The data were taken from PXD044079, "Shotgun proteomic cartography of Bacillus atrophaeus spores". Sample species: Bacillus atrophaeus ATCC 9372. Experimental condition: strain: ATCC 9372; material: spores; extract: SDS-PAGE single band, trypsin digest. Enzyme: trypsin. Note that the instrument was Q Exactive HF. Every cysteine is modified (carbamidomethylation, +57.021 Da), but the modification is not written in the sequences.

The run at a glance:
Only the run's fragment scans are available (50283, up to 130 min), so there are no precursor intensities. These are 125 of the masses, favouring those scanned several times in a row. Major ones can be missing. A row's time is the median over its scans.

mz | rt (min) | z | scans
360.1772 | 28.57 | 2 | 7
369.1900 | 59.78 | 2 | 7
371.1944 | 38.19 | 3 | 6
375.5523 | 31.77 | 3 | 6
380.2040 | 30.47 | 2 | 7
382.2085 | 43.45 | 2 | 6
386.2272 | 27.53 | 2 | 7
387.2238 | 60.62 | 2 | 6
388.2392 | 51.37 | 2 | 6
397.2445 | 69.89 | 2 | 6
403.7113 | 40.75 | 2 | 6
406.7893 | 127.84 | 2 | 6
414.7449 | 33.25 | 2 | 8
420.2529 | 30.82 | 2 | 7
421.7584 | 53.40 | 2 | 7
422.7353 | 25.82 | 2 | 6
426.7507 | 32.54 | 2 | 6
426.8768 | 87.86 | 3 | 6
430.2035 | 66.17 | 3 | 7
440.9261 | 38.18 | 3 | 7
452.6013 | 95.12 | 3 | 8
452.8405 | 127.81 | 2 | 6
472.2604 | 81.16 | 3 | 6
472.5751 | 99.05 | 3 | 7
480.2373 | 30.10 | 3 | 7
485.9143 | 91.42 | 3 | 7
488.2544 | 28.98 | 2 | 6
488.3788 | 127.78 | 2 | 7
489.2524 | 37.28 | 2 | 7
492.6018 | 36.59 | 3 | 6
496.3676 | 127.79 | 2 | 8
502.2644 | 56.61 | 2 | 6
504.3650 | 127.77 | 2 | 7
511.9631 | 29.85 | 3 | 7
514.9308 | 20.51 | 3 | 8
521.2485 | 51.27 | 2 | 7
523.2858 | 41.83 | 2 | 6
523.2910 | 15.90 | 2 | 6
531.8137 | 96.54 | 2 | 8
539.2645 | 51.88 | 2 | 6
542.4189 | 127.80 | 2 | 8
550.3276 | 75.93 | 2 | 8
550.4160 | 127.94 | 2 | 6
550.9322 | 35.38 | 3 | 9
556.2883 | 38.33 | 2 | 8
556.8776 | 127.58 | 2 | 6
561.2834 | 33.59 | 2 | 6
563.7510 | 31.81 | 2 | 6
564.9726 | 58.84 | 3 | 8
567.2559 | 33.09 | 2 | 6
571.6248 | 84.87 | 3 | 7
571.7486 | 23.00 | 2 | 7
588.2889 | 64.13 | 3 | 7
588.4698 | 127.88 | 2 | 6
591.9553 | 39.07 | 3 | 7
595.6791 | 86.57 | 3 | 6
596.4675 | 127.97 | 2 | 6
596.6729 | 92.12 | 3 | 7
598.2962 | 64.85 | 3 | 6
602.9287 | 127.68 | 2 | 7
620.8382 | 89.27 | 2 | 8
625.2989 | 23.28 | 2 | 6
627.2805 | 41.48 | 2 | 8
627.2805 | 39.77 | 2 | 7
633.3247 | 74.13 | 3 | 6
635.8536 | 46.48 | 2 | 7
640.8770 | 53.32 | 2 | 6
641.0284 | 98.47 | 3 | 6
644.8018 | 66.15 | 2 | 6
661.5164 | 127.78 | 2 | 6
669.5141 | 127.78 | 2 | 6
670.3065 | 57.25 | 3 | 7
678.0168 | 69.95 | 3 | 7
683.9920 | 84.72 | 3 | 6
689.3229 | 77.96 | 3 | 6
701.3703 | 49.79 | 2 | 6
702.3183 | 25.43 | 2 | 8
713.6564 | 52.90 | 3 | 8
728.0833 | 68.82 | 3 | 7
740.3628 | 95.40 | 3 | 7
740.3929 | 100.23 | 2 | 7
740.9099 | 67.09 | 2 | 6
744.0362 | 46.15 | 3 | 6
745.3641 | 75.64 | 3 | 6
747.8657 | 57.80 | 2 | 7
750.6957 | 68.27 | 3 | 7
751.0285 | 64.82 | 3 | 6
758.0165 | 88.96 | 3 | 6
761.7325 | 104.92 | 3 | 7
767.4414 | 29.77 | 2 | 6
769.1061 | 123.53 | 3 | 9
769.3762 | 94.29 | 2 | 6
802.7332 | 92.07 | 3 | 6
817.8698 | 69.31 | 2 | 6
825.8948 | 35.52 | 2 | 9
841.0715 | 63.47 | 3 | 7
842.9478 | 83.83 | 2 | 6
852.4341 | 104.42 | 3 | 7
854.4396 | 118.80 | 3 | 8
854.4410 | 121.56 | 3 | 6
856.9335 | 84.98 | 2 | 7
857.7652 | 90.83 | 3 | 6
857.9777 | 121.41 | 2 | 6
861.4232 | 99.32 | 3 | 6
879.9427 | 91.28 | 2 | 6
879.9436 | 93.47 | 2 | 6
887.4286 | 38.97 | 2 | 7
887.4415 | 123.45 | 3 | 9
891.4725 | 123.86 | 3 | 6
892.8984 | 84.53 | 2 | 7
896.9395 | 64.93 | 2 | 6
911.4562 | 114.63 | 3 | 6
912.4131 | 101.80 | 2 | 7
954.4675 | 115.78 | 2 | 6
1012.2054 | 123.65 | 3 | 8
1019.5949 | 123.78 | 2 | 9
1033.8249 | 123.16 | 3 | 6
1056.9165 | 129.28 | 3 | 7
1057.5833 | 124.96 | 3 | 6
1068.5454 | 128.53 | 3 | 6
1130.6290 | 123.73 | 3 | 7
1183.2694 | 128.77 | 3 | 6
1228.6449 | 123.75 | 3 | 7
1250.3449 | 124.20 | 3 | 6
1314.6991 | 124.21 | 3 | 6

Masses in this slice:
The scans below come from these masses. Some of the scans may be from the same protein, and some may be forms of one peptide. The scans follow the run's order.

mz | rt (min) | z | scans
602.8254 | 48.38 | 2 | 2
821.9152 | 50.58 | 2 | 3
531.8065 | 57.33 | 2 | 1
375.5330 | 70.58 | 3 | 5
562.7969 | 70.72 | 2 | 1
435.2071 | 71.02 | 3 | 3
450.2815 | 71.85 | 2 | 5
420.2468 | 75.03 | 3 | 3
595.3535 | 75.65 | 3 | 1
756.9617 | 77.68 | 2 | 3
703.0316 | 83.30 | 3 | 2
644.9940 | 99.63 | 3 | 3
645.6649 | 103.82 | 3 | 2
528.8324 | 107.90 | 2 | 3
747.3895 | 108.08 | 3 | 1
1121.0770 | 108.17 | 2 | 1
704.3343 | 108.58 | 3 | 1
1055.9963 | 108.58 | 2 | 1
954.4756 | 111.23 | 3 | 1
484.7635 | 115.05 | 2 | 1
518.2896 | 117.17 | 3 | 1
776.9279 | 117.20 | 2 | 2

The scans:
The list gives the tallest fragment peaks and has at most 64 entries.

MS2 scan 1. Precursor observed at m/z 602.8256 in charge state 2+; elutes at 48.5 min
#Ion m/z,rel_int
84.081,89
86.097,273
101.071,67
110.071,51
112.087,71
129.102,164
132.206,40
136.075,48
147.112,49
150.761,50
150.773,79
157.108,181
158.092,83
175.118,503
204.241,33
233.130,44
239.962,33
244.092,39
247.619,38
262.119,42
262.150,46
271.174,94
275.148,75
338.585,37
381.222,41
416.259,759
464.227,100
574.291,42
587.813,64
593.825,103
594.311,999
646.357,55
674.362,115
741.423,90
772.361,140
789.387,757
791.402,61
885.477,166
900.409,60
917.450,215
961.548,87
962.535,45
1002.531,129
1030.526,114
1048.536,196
Proposed peptide: RYGSPIDQIR - 99%
Assigned peaks: imm(L/I) at 86.097, imm(Q) at 101.071, imm(R-NH3) at 112.087, imm(Y) at 136.075, y1-H2O at 157.108, y1-NH3 at 158.092, y1 at 175.118, internal-DQ at 244.092, y2-NH3 at 271.174, y3 at 416.259, b4 at 464.227, prec-H2O++ at 593.825, prec-NH3++ at 594.311, b6 at 674.362, y6 at 741.423, b7-NH3 at 772.361, b7 at 789.387, y8 at 885.477, b8-NH3 at 900.409, b8 at 917.450, a9 at 1002.531, b9 at 1030.526, y9 at 1048.536

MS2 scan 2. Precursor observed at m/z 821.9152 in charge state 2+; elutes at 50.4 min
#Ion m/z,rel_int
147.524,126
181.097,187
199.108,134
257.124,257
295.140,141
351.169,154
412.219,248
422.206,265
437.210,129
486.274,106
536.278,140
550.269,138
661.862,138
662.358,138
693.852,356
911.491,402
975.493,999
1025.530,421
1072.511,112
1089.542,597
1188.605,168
Proposed peptide: AANPTVNPNTLQAGM(ox)K - 90%
Assigned peaks: internal-PT-H2O at 181.097, internal-PT at 199.108, b3 at 257.124, y3 at 351.169, internal-NPTV at 412.219, y4 at 422.206, b5-H2O at 437.210, b6-H2O at 536.278, y5 at 550.269, y13-CH4SO++ at 661.862, y13-CH4SO++ isotope at 662.358, y13++ at 693.852, y9-CH4SO at 911.491, y9 at 975.493, y10-NH3 at 1072.511, y10 at 1089.542, y11 at 1188.605

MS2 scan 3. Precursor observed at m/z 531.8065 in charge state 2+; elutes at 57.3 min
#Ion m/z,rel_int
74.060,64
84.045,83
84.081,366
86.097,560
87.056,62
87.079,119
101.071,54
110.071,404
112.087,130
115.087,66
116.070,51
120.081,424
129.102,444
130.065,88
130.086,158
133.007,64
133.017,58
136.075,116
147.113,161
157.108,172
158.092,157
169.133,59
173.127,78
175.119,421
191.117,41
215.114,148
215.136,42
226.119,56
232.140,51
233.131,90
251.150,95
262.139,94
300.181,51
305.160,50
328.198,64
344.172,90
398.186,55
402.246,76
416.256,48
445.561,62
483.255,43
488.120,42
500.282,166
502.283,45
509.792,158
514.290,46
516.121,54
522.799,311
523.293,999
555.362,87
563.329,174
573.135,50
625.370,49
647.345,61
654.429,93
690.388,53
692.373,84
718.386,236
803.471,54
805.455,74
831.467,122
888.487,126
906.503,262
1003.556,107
Proposed peptide: RTIEFAIGR - 99%
Assigned peaks: imm(T) at 74.060, imm(E-H2O) at 84.045, imm(L/I) at 86.097, imm(R-NH3) at 112.087, imm(F) at 120.081, y1-H2O at 157.108, y1-NH3 at 158.092, y1 at 175.119, y2-NH3 at 215.114, y2 at 232.140, y3-NH3 at 328.198, y4 at 416.256, b4-NH3 at 483.255, b4 at 500.282, prec-H2O++ at 522.799, prec-NH3++ at 523.293, y5 at 563.329, b5 at 647.345, a6 at 690.388, y6 at 692.373, b6 at 718.386, a7 at 803.471, y7 at 805.455, b7 at 831.467, b8 at 888.487, y8 at 906.503

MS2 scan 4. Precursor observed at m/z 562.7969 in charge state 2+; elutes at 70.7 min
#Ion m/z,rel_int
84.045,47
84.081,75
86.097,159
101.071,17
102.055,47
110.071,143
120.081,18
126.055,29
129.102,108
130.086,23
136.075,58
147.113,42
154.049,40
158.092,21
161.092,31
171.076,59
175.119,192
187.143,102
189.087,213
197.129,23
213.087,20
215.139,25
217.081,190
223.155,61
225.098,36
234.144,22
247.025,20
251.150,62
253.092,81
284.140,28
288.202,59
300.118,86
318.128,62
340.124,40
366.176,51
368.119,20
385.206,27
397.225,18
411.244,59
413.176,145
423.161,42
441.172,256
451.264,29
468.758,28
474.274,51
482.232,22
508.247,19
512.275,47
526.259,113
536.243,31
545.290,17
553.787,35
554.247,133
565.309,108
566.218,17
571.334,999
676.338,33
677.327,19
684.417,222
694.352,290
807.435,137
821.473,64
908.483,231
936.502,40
Proposed peptide: TSDHIPWLR - 99%
Assigned peaks: imm(L/I) at 86.097, imm(H) at 110.071, y1-NH3 at 158.092, a2 at 161.092, b2-H2O at 171.076, y1 at 175.119, b2 at 189.087, internal-HI-CO at 223.155, internal-DH-CO at 225.098, internal-HI at 251.150, internal-DH at 253.092, internal-PW at 284.140, y2 at 288.202, internal-SDH at 340.124, internal-DHI at 366.176, internal-IPW at 397.225, y6++ at 411.244, a4 at 413.176, b4-H2O at 423.161, b4 at 441.172, y7++ at 468.758, y8++ at 512.275, b5-H2O at 536.243, prec-H2O++ at 553.787, y4 at 571.334, y5 at 684.417, y6 at 821.473, y7 at 936.502
Looks chimeric with: SETLENYIR [z=2] - b2 at 217.081, b3 at 318.128, y3 at 451.264, y4 at 565.309, y5 at 694.352, y6 at 807.435, y7 at 908.483

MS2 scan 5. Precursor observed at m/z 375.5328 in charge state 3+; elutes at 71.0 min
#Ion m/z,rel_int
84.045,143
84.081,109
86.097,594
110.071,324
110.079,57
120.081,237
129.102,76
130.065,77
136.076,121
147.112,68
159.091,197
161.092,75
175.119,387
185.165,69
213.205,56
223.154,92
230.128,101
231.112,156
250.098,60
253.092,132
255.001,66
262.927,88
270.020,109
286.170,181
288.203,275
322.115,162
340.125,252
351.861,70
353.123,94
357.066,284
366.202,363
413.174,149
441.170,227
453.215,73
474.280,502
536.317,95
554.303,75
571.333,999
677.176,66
Same neutral mass as scan 4, at another charge and at about the same time. Recurring here: that scan's b4, y1, y2 and y4.
Proposed peptide: TSDHIPWLR - 99%
Assigned peaks: imm(L/I) at 86.097, imm(H) at 110.071, imm(W) at 159.091, a2 at 161.092, y1 at 175.119, internal-DH at 253.092, y4++ at 286.170, y2 at 288.203, internal-SDH-H2O at 322.115, internal-SDH at 340.125, a4 at 413.174, b4 at 441.170, y3 at 474.280, y4-NH3 at 554.303, y4 at 571.333

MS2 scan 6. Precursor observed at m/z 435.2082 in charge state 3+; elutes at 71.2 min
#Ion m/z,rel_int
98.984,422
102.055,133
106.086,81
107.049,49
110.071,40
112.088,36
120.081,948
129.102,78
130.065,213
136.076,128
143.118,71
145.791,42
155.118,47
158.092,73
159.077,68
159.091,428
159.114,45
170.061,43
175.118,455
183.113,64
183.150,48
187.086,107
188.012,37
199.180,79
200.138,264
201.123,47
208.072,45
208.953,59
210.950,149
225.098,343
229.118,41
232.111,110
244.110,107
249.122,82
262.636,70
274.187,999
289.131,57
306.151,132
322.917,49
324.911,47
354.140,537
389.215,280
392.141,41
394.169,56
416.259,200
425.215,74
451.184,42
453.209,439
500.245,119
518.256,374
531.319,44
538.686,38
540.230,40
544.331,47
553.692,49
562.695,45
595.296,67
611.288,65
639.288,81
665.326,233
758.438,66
Proposed peptide: SHEVWFEDVR - 99%
Assigned peaks: imm(E) at 102.055, imm(H) at 110.071, imm(R-NH3) at 112.088, imm(F) at 120.081, y1-NH3 at 158.092, imm(W) at 159.091, y1 at 175.118, internal-EV-CO at 201.123, b2 at 225.098, internal-EV at 229.118, y2 at 274.187, b3 at 354.140, y3 at 389.215, a4 at 425.215, b4 at 453.209, y4-H2O at 500.245, y4 at 518.256, a5 at 611.288, b5 at 639.288, y5 at 665.326

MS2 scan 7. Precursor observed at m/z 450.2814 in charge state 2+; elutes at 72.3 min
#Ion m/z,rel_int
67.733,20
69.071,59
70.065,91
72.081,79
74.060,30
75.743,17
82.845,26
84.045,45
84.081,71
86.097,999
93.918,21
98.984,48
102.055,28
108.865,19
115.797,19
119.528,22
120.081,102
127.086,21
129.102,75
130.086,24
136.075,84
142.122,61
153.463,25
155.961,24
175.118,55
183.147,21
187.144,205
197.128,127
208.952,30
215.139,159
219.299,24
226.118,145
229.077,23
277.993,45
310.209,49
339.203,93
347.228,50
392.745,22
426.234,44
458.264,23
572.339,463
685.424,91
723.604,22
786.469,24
Proposed peptide: ITIPQISK - 99%
Assigned peaks: imm(P) at 70.065, imm(T) at 74.060, imm(Q-NH3) at 84.045, imm(K-NH3) at 84.081, imm(L/I) at 86.097, y1-H2O at 129.102, y1-NH3 at 130.086, a2 at 187.144, b2-H2O at 197.128, b2 at 215.139, internal-PQ at 226.118, b3-H2O at 310.209, internal-IPQ at 339.203, y3 at 347.228, internal-PQIS at 426.234, y4-NH3 at 458.264, y5 at 572.339, y6 at 685.424, y7 at 786.469

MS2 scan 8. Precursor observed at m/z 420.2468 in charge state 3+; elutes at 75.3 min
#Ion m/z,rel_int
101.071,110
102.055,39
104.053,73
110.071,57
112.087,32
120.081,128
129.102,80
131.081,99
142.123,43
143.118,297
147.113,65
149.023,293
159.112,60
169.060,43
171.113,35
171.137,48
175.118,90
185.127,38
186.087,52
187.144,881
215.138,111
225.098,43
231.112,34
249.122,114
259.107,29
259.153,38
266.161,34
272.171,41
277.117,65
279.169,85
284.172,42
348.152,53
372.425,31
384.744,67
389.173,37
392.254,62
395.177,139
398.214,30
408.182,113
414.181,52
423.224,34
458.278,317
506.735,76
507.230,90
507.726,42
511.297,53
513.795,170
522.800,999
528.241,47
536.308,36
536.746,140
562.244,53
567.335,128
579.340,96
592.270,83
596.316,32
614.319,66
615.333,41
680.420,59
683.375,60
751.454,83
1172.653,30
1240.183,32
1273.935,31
Proposed peptide: TIEFAIGRVPR - 99%
Assigned peaks: imm(E) at 102.055, imm(R-NH3) at 112.087, imm(F) at 120.081, internal-IG-CO at 143.118, internal-IG at 171.113, y1 at 175.118, internal-AI at 185.127, a2 at 187.144, b2 at 215.138, internal-EF-CO at 249.122, internal-EF-H2O at 259.107, y2 at 272.171, internal-EF at 277.117, y5-NH3++ at 284.172, internal-EFA at 348.152, y7++ at 384.744, y8++ at 458.278, y9-H2O++ at 513.795, y9++ at 522.800, y5-NH3 at 567.335, y10++ at 579.340, y6-NH3 at 680.420, y7-NH3 at 751.454

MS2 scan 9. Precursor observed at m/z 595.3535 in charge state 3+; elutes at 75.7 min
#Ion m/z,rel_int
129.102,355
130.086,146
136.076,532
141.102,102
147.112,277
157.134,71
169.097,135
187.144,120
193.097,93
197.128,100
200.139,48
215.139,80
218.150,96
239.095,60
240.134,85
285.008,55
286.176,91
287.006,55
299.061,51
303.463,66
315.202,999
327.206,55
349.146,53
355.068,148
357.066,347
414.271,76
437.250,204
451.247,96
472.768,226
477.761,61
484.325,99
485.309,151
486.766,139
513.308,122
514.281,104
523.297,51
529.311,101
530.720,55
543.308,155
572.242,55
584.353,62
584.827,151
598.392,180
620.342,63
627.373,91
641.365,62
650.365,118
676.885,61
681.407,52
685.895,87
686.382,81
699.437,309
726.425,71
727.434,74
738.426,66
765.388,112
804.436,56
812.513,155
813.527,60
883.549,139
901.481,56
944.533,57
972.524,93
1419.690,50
Proposed peptide: DRLKPAGYALTIAVPAK - 99%
Assigned peaks: y1-H2O at 129.102, y1-NH3 at 130.086, imm(Y) at 136.076, internal-PA-CO at 141.102, y1 at 147.112, internal-PA at 169.097, internal-LT-CO at 187.144, internal-VP at 197.128, y2-H2O at 200.139, internal-LT at 215.139, y2 at 218.150, internal-ALT at 286.176, y3 at 315.202, y4 at 414.271, b8++ at 451.247, b9-H2O++ at 477.761, y5 at 485.309, b9++ at 486.766, b4 at 513.308, b10++ at 543.308, b11-H2O++ at 584.827, y6 at 598.392, y13-H2O++ at 627.373, b12-H2O++ at 641.365, b12++ at 650.365, b13-H2O++ at 676.885, b6 at 681.407, b13++ at 685.895, y7 at 699.437, b14-H2O++ at 726.425, b7 at 738.426, y8 at 812.513, y9 at 883.549, b8 at 901.481, a9 at 944.533, b9 at 972.524

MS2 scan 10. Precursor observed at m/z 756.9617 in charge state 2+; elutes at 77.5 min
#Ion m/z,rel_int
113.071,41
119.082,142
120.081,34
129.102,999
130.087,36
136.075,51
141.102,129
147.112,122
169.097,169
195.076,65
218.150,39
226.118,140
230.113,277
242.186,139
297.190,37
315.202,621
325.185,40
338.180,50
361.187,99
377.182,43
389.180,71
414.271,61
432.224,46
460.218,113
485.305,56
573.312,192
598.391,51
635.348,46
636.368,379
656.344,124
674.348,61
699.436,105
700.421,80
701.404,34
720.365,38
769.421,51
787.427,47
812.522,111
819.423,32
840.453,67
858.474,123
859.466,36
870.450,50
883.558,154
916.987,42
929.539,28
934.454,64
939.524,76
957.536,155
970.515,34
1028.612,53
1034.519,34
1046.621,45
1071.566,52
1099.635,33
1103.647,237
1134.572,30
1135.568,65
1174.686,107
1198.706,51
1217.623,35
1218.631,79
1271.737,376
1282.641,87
Compared with scan 9, the neutral mass is about 271.13 Da lighter. The peaks in common include scan 9's y2, y3, y4, y5, y6, y7, y8 and y9. Moved by the same mass: that scan's b9 to 701.404 (b7 here).
Proposed peptide: LKPAGYALTIAVPAK - 99%
Assigned peaks: y1-H2O at 129.102, y1-NH3 at 130.087, imm(Y) at 136.075, internal-PA-CO at 141.102, y1 at 147.112, internal-PA at 169.097, y2 at 218.150, internal-PAG at 226.118, b2 at 242.186, y3-H2O at 297.190, y3 at 315.202, internal-PAGY at 389.180, y4 at 414.271, internal-PAGYA at 460.218, y5 at 485.305, y6 at 598.391, y13++ at 636.368, y7 at 699.436, y14++ at 700.421, b7 at 701.404, y8 at 812.522, y9 at 883.558, b10 at 1028.612, y10 at 1046.621, b11 at 1099.635, y11 at 1103.647, y12 at 1174.686, b12 at 1198.706, y13 at 1271.737

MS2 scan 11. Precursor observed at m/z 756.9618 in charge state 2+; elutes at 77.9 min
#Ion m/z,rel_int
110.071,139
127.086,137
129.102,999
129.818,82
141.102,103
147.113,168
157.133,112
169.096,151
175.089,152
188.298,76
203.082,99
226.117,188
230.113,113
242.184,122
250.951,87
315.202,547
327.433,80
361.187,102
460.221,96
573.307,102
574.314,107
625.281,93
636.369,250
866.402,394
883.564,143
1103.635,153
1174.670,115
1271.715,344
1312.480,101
The same precursor as scan 10 and at about the same time. Shared peaks include scan 10's b2, y1, y3, y9, y11, y12, y13 and y13++.
Proposed peptide: LKPAGYALTIAVPAK - 90%
Assigned peaks: y1-H2O at 129.102, y1 at 147.113, internal-PAG at 226.117, b2 at 242.184, y3 at 315.202, y13++ at 636.369, y9 at 883.564, y11 at 1103.635, y12 at 1174.670, y13 at 1271.715

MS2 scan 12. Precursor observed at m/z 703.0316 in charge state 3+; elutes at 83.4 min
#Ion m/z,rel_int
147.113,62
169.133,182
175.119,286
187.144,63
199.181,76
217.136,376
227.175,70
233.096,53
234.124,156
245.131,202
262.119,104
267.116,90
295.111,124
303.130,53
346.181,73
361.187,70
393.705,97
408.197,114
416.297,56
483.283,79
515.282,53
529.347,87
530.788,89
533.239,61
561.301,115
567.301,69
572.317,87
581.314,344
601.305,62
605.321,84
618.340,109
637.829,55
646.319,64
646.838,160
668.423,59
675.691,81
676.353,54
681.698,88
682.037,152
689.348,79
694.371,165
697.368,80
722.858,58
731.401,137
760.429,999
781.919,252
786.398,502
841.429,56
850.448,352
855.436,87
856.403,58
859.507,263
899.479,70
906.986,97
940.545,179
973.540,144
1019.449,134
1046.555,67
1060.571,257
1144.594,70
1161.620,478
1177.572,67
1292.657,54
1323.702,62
Proposed peptide: M(ox)FIHTVQPGDSLFSISRR - 90%
Assigned peaks: y1 at 175.119, a2 at 267.116, b2 at 295.111, b3 at 408.197, y8++ at 483.283, y15+++ at 567.301, prec-CH4SO+++ at 681.698, prec-CH4SO+++ isotope at 682.037, prec-NH3+++ at 697.368, y13++ at 731.401, y14++ at 781.919, y15-H2O++ at 841.429, y15++ at 850.448, b7-NH3 at 856.403, y16++ at 906.986

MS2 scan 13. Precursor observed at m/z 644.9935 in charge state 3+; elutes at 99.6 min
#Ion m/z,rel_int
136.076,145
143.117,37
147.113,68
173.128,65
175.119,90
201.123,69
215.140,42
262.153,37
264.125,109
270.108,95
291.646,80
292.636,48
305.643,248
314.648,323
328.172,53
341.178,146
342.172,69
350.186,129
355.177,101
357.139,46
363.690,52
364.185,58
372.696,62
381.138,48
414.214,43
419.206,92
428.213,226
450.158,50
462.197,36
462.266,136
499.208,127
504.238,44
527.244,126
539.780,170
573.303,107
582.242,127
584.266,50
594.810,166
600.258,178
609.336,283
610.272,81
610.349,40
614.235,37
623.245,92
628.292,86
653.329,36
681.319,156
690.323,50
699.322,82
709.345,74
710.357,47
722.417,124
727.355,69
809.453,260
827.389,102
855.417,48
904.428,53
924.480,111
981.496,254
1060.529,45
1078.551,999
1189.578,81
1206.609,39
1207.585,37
Proposed peptide: M(ox)FIHT(-h2o)VQPGDSLFSISR - 40%
Assigned peaks: internal-SL-CO at 173.128, y1 at 175.119, internal-SL at 201.123, y2 at 262.153, b4-H2O++ at 264.125, internal-PGD at 270.108, b5-H2O++ at 305.643, b5++ at 314.648, b6-H2O++ at 355.177, internal-PGDS at 357.139, b6++ at 364.185, b7-H2O++ at 419.206, b7++ at 428.213, y4 at 462.266, b4-H2O at 527.244, y10++ at 539.780, y11-H2O++ at 594.810, y5 at 609.336, b5 at 628.292, b6-H2O at 709.345, y6 at 722.417, b6 at 727.355, y7 at 809.453, b7 at 855.417, y8 at 924.480, y9 at 981.496, y10-H2O at 1060.529, y10 at 1078.551, y11-NH3 at 1189.578, y11 at 1206.609

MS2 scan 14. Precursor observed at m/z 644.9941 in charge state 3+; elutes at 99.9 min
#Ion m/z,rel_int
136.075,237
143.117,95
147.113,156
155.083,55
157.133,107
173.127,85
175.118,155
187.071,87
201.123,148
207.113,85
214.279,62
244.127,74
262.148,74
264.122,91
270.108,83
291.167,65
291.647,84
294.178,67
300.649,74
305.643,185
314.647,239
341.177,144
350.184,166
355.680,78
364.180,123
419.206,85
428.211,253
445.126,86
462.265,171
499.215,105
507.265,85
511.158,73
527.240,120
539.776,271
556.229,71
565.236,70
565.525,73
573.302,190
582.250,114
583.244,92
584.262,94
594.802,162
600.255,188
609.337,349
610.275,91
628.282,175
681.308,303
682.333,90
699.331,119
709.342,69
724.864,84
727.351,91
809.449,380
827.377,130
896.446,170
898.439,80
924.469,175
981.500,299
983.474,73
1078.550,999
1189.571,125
Proposed peptide: M(ox)FIHT(-h2o)VQPGDSLFSISR - 50%
Assigned peaks: internal-SL-CO at 173.127, y1 at 175.118, internal-SL at 201.123, y2 at 262.148, b4-H2O++ at 264.122, internal-PGD at 270.108, b5-H2O++ at 305.643, b5++ at 314.647, b6++ at 364.180, b7-H2O++ at 419.206, b7++ at 428.211, y4 at 462.265, b4-H2O at 527.240, y10++ at 539.776, y11-H2O++ at 594.802, y5 at 609.337, b5-H2O at 610.275, b5 at 628.282, b6-H2O at 709.342, b6 at 727.351, y7 at 809.449, y8 at 924.469, y9 at 981.500, y10 at 1078.550, y11-NH3 at 1189.571

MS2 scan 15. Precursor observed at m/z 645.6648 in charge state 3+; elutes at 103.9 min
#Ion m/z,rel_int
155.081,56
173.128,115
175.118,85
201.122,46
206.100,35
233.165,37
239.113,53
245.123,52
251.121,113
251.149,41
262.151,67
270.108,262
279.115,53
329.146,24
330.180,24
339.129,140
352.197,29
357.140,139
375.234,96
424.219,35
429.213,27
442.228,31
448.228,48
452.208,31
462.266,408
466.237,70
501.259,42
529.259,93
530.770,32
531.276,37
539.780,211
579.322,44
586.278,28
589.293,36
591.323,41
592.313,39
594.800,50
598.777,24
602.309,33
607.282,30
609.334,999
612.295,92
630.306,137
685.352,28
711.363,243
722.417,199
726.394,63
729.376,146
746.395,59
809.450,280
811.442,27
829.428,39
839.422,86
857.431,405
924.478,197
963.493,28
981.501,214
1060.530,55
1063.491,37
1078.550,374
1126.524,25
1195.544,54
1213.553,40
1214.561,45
Proposed peptide: MFIHTVQPGDSLFSISR - 99%
Assigned peaks: internal-PG at 155.081, internal-TV-CO at 173.128, y1 at 175.118, internal-TV at 201.122, internal-HT at 239.113, y2-NH3 at 245.123, a2 at 251.121, internal-IH at 251.149, y2 at 262.151, internal-PGD at 270.108, b2 at 279.115, internal-IHT at 352.197, internal-PGDS at 357.140, y3 at 375.234, y4 at 462.266, internal-HTVQ at 466.237, a4 at 501.259, b4 at 529.259, y10-H2O++ at 530.770, y10-H2O++ isotope at 531.276, y10++ at 539.780, y5-H2O at 591.323, y5-NH3 at 592.313, y11-H2O++ at 594.800, b11-NH3++ at 598.777, a5 at 602.309, b11++ at 607.282, y5 at 609.334, b5-H2O at 612.295, b5 at 630.306, b6-H2O at 711.363, y6 at 722.417, b6 at 729.376, y7 at 809.450, b7-H2O at 839.422, b7 at 857.431, y8 at 924.478, y9-H2O at 963.493, y9 at 981.501, y10-H2O at 1060.530, y10 at 1078.550, b10 at 1126.524, b11-H2O at 1195.544, b11 at 1213.553, b11 isotope at 1214.561

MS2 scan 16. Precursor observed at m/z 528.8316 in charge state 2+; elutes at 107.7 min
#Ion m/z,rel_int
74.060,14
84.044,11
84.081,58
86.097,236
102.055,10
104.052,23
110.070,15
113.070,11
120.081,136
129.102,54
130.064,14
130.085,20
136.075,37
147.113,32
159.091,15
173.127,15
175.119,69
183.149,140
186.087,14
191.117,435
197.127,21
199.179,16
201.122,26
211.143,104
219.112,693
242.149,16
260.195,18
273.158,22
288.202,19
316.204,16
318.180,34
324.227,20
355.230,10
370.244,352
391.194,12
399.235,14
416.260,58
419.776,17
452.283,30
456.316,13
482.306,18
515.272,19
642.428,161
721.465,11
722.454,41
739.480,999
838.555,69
Proposed peptide: AFVPLIQLR - 99%
Assigned peaks: imm(Q-NH3) at 84.044, imm(L/I) at 86.097, imm(F) at 120.081, y1 at 175.119, internal-PL-CO at 183.149, a2 at 191.117, internal-VP at 197.127, internal-PL at 211.143, b2 at 219.112, internal-IQ at 242.149, y2 at 288.202, b3 at 318.180, internal-PLI at 324.227, internal-LIQ at 355.230, y6++ at 370.244, y3-NH3 at 399.235, y3 at 416.260, y7++ at 419.776, internal-PLIQ at 452.283, y5 at 642.428, y6-NH3 at 722.454, y6 at 739.480, y7 at 838.555

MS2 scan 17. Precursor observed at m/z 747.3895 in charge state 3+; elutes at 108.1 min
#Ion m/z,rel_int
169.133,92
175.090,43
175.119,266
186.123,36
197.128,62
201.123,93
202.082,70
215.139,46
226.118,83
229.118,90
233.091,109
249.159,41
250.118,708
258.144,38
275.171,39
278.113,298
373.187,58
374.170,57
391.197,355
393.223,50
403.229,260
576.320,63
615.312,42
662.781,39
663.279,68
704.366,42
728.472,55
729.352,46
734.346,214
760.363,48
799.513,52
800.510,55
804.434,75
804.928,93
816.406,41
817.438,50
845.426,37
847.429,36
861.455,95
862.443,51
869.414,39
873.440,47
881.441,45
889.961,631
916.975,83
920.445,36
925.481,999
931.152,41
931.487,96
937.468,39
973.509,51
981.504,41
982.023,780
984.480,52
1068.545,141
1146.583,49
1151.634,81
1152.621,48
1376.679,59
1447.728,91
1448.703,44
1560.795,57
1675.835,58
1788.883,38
Proposed peptide: NYLAGNLSFYVIRNPDLDR - 99%
Assigned peaks: y1 at 175.119, internal-LS at 201.123, internal-DL at 229.118, a2 at 250.118, b2 at 278.113, b3-H2O at 373.187, b3-NH3 at 374.170, b3 at 391.197, y3 at 403.229, y5 at 615.312, y11++ at 704.366, y6 at 729.352, y13++ at 804.434, y14++ at 861.455, y15-NH3++ at 881.441, y15++ at 889.961, y16-NH3++ at 916.975, y16++ at 925.481, y17-NH3++ at 973.509, y8-NH3 at 981.504, y17++ at 982.023

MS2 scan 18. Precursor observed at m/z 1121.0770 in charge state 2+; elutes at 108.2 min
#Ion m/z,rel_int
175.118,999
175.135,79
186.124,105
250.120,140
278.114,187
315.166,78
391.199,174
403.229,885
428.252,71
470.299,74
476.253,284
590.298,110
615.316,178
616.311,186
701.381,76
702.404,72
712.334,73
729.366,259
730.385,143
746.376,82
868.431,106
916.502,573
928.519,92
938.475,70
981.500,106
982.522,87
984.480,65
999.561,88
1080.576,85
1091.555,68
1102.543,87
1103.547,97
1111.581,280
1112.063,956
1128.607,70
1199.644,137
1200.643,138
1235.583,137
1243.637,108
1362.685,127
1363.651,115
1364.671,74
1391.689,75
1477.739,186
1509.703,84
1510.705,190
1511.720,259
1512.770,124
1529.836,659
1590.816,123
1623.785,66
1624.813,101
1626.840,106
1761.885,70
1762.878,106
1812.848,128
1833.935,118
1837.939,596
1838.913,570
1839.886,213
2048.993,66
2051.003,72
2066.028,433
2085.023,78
Proposed peptide: NYLAGNLSFYVIRNPDLDR as its M+1 isotope - 90%
Assigned peaks: y1 at 175.118, a2 at 250.120, b2 at 278.114, internal-NLS at 315.166, b3 at 391.199, y3 at 403.229, y5 at 615.316, y6-NH3 at 712.334, y6 at 729.366, b7 at 746.376, y7-NH3 at 868.431, y8-NH3 at 981.500, y9-NH3 at 1080.576, prec-H2O++ at 1111.581, prec-NH3++ at 1112.063, y10-NH3 at 1243.637, y12-NH3 at 1477.739, y13-NH3 at 1590.816, y15-NH3 at 1761.885, y15-NH3 isotope at 1762.878, b16 at 1837.939, b18-NH3 at 2048.993, b18 at 2066.028

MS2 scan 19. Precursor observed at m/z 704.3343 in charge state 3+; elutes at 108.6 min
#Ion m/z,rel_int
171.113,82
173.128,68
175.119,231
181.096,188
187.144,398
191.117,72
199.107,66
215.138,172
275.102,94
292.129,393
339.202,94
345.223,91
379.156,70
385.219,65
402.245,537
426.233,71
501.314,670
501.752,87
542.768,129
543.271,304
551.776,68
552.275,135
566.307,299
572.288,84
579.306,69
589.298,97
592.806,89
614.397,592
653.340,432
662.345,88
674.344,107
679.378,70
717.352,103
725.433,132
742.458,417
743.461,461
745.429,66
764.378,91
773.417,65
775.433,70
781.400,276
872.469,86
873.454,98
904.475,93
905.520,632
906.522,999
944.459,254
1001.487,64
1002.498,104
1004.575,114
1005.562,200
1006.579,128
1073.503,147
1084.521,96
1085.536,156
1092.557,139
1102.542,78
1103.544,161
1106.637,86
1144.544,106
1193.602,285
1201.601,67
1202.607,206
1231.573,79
Proposed peptide: YQSPIQYSAEYQSPFFR - 99%
Assigned peaks: y1 at 175.119, b2-NH3 at 275.102, b2 at 292.129, internal-PIQ at 339.202, b3 at 379.156, internal-QSPI at 426.233, y4 at 566.307, b5 at 589.298, y5 at 653.340, b6 at 717.352, y6-NH3 at 764.378, y6 at 781.400, y7 at 944.459, y8 at 1073.503, y9 at 1144.544, y10 at 1231.573

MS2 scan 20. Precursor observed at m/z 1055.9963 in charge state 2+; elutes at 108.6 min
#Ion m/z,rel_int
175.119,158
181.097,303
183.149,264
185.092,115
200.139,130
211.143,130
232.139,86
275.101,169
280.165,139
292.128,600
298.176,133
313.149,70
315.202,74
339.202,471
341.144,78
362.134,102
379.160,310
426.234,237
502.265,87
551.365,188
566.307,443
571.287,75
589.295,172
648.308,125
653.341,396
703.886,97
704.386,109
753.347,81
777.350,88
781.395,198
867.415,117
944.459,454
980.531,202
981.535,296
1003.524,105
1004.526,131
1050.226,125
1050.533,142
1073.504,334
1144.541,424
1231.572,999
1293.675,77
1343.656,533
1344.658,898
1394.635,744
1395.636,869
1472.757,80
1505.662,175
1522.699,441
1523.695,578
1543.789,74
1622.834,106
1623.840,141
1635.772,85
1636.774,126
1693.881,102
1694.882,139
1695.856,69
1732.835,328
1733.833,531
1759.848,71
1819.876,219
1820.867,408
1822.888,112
Same neutral mass as scan 19, in a different charge state and at about the same time. The peaks in common include that scan's y1, y4, y5, y6, y7, y8, y9 and y10.
Proposed peptide: YQSPIQYSAEYQSPFFR - 99%
Assigned peaks: y1 at 175.119, internal-PI-CO at 183.149, internal-SP at 185.092, internal-PI at 211.143, b2-NH3 at 275.101, internal-SPI-H2O at 280.165, b2 at 292.128, internal-SPI at 298.176, internal-QSP at 313.149, internal-PIQ at 339.202, b3-NH3 at 362.134, b3 at 379.160, internal-QSPI at 426.234, internal-PIQY at 502.265, y4 at 566.307, b5-H2O at 571.287, b5 at 589.295, y5 at 653.341, y6 at 781.395, y7 at 944.459, y8 at 1073.504, y9 at 1144.541, y10 at 1231.572, y11 at 1394.635, y11 isotope at 1395.636, y12-NH3 at 1505.662, y12 at 1522.699, y12 isotope at 1523.695, y13 at 1635.772, y13 isotope at 1636.774, y14 at 1732.835, y14 isotope at 1733.833, y15 at 1819.876, y15 isotope at 1820.867
Looks chimeric with: RPAILPMSNPTNLSEAKPQDLIEWTEGR [z=3] - y2 at 232.139, b5 at 551.365, y5 at 648.308, y6 at 777.350, b9 at 980.531, y8 at 1003.524, y11 at 1343.656

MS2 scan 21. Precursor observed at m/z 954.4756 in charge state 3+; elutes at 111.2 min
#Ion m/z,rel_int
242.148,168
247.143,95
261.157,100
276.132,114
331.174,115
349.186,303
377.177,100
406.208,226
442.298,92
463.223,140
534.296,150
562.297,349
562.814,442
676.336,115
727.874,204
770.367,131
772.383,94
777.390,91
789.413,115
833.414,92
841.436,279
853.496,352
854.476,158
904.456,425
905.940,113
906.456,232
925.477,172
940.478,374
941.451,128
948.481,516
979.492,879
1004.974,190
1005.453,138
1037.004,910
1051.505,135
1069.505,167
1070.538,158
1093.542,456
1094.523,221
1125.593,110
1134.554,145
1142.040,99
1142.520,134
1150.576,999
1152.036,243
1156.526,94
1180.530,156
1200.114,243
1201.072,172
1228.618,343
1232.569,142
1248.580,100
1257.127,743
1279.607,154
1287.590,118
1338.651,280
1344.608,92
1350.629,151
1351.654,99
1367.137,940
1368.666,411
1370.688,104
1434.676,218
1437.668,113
Proposed peptide: KGYGGVNIDFEQVSAGDRDLFTGFLR - 98%
Assigned peaks: internal-LF at 261.157, b3-H2O at 331.174, b3 at 349.186, b4 at 406.208, b5 at 463.223, b6 at 562.297, y9++ at 562.814, b7 at 676.336, y13++ at 727.874, b8 at 789.413, y15++ at 841.436, y7 at 853.496, b9 at 904.456, y16++ at 905.940, prec-H2O+++ at 948.481, y17++ at 979.492, b19++ at 1004.974, y18++ at 1037.004, b10 at 1051.505, y19++ at 1093.542, y20-NH3++ at 1142.040, y20++ at 1150.576, y21++ at 1200.114, y22++ at 1228.618, y23++ at 1257.127, y24++ at 1338.651

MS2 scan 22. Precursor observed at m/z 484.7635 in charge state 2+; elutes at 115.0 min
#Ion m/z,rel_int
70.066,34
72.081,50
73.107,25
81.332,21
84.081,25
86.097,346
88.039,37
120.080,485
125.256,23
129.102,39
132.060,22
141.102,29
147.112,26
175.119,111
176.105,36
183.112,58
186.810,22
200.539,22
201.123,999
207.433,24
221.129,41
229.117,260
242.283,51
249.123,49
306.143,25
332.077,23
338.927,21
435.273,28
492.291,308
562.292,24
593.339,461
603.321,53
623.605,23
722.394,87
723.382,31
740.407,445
Proposed peptide: DLFTGFLR - 99%
Assigned peaks: imm(L/I) at 86.097, a1 at 88.039, imm(F) at 120.080, y1 at 175.119, a2 at 201.123, internal-FT-CO at 221.129, b2 at 229.117, internal-FT at 249.123, internal-FTG at 306.143, y3 at 435.273, y4 at 492.291, y5 at 593.339, y6-H2O at 722.394, y6-NH3 at 723.382, y6 at 740.407

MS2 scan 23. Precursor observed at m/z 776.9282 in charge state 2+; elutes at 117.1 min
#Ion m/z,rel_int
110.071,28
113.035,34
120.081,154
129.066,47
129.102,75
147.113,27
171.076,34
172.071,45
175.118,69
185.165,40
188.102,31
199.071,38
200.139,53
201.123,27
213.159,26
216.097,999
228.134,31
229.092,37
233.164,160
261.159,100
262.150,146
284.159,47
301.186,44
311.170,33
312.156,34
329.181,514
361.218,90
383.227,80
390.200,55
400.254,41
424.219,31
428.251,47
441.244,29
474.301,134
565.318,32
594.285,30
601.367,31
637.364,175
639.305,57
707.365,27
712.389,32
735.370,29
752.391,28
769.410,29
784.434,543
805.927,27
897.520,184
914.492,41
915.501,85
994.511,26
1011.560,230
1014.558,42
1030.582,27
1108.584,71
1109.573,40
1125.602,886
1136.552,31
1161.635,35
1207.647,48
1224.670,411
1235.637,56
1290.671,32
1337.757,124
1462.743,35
Proposed peptide: TNLVNNIFYLVSR - 99%
Assigned peaks: imm(F) at 120.081, y1 at 175.118, internal-LV-CO at 185.165, a2 at 188.102, b2-NH3 at 199.071, internal-NL-CO at 200.139, internal-LV at 213.159, b2 at 216.097, internal-NL at 228.134, internal-NN at 229.092, internal-IF-CO at 233.164, internal-IF at 261.159, y2 at 262.150, a3 at 301.186, b3-H2O at 311.170, b3-NH3 at 312.156, b3 at 329.181, y3 at 361.218, a4 at 400.254, internal-IFY at 424.219, b4 at 428.251, internal-NLVN at 441.244, y4 at 474.301, y5 at 637.364, b6-NH3 at 639.305, b7-NH3 at 752.391, y6 at 784.434, y7 at 897.520, y8 at 1011.560, y9-NH3 at 1108.584, y9 at 1125.602, y10-NH3 at 1207.647, y10 at 1224.670, y11 at 1337.757

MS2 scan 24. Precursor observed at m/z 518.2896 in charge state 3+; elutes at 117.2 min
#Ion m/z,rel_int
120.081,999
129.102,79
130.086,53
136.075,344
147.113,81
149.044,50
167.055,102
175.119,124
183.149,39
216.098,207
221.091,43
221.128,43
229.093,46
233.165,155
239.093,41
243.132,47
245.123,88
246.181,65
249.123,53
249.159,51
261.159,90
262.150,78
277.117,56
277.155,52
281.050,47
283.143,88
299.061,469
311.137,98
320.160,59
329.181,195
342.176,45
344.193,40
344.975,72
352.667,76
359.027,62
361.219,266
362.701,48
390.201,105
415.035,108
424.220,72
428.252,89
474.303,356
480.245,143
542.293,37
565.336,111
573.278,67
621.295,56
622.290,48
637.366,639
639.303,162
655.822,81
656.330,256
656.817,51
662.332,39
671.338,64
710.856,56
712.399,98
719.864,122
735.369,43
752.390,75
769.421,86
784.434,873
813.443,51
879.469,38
The same neutral mass as scan 23, at another charge and at about the same time. Recurring here: that scan's b3, b4, y1, y2, y3, y4, y5 and y6.
Proposed peptide: TNLVNNIFYLVSR - 99%
Assigned peaks: imm(F) at 120.081, imm(Y) at 136.075, y1 at 175.119, b2 at 216.098, internal-NN at 229.093, internal-IF-CO at 233.165, y2-NH3 at 245.123, internal-YL-CO at 249.159, internal-IF at 261.159, y2 at 262.150, internal-YL at 277.155, internal-FY-CO at 283.143, internal-FY at 311.137, b3 at 329.181, internal-NNI at 342.176, y3-NH3 at 344.193, y3 at 361.219, internal-IFY at 424.220, b4 at 428.252, y4 at 474.303, b5 at 542.293, y5 at 637.366, b6-NH3 at 639.303, b6 at 656.330, b7-NH3 at 752.390, b7 at 769.421, y6 at 784.434

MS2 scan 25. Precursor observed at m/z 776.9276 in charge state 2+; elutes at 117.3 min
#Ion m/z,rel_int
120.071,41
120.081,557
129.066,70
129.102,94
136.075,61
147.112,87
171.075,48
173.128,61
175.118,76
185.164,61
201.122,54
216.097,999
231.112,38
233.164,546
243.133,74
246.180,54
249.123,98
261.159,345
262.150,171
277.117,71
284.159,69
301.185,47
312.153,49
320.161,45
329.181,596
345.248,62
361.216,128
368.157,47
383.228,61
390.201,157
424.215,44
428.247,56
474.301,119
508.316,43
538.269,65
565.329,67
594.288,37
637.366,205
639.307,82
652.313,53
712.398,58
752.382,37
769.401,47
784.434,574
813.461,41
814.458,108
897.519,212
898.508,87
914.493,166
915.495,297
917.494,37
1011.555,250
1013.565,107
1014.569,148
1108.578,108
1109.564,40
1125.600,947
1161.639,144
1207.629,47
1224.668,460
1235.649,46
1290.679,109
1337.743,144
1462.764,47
The same precursor as scan 23 and at about the same time. Shared peaks include scan 23's y4, y5, y6, y7, y8, y9, y10 and y11.
Proposed peptide: TNLVNNIFYLVSR - 99%
Assigned peaks: imm(F) at 120.081, imm(Y) at 136.075, y1 at 175.118, b2 at 216.097, internal-IF-CO at 233.164, internal-IF at 261.159, y2 at 262.150, a3 at 301.185, b3-NH3 at 312.153, b3 at 329.181, y3 at 361.216, b4 at 428.247, y4 at 474.301, y5 at 637.366, b6-NH3 at 639.307, b7-NH3 at 752.382, y6 at 784.434, y7 at 897.519, y8 at 1011.555, y9-NH3 at 1108.578, y9 at 1125.600, y10-NH3 at 1207.629, y10 at 1224.668, y11 at 1337.743

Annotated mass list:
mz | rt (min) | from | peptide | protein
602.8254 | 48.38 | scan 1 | RYGSPIDQIR | Spore cortex lytic enzyme (A0ABN3Z4V8)
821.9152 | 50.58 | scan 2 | AANPTVNPNTLQAGM(ox)K | Spore cortex lytic enzyme (A0ABN3Z4V8)
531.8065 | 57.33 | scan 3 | RTIEFAIGR | Spore cortex lytic enzyme (A0ABN3Z4V8)
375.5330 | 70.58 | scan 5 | TSDHIPWLR | Spore cortex lytic enzyme (A0ABN3Z4V8)
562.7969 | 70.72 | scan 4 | TSDHIPWLR | Spore cortex lytic enzyme (A0ABN3Z4V8)
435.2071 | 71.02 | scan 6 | SHEVWFEDVR | Spore cortex lytic enzyme (A0ABN3Z4V8)
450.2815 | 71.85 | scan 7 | ITIPQISK | Spore cortex lytic enzyme (A0ABN3Z4V8)
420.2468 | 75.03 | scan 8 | TIEFAIGRVPR | Spore cortex lytic enzyme (A0ABN3Z4V8)
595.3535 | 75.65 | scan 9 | DRLKPAGYALTIAVPAK | Spore cortex lytic enzyme (A0ABN3Z4V8)
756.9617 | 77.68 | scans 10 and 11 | LKPAGYALTIAVPAK | Spore cortex lytic enzyme (A0ABN3Z4V8)
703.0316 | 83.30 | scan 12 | M(ox)FIHTVQPGDSLFSISRR | Spore cortex lytic enzyme (A0ABN3Z4V8)
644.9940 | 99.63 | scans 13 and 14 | M(ox)FIHT(-h2o)VQPGDSLFSISR (uncertain) | Spore cortex lytic enzyme (A0ABN3Z4V8), if the peptide is right
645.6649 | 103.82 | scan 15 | MFIHTVQPGDSLFSISR | Spore cortex lytic enzyme (A0ABN3Z4V8)
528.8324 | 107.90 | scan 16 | AFVPLIQLR | Spore cortex lytic enzyme (A0ABN3Z4V8)
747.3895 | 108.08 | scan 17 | NYLAGNLSFYVIRNPDLDR | Spore cortex lytic enzyme (A0ABN3Z4V8)
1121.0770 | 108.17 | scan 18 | NYLAGNLSFYVIRNPDLDR as its M+1 isotope | Spore cortex lytic enzyme (A0ABN3Z4V8)
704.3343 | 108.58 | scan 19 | YQSPIQYSAEYQSPFFR | Spore cortex lytic enzyme (A0ABN3Z4V8)
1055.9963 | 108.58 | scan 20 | YQSPIQYSAEYQSPFFR | Spore cortex lytic enzyme (A0ABN3Z4V8)
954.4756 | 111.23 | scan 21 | KGYGGVNIDFEQVSAGDRDLFTGFLR | Spore cortex lytic enzyme (A0ABN3Z4V8)
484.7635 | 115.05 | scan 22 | DLFTGFLR | Spore cortex lytic enzyme (A0ABN3Z4V8)
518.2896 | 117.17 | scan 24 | TNLVNNIFYLVSR | Spore cortex lytic enzyme (A0ABN3Z4V8)
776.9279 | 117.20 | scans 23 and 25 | TNLVNNIFYLVSR | Spore cortex lytic enzyme (A0ABN3Z4V8)

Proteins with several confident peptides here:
- Scans 1, 2, 3, 4, 5, 6, 7, 8, 9, 10, 11, 12, 15, 16, 17, 18, 19, 20, 21, 22, 23, 24 and 25: 17 peptides of Spore cortex lytic enzyme (BATR1942_00375, A0ABN3Z4V8). These scans cover residues 1-27, 65-116, 190-228, 232-257, 296-307, 346-362 and 370-379 of its 421 residues. Scans 13 and 14 may belong here too.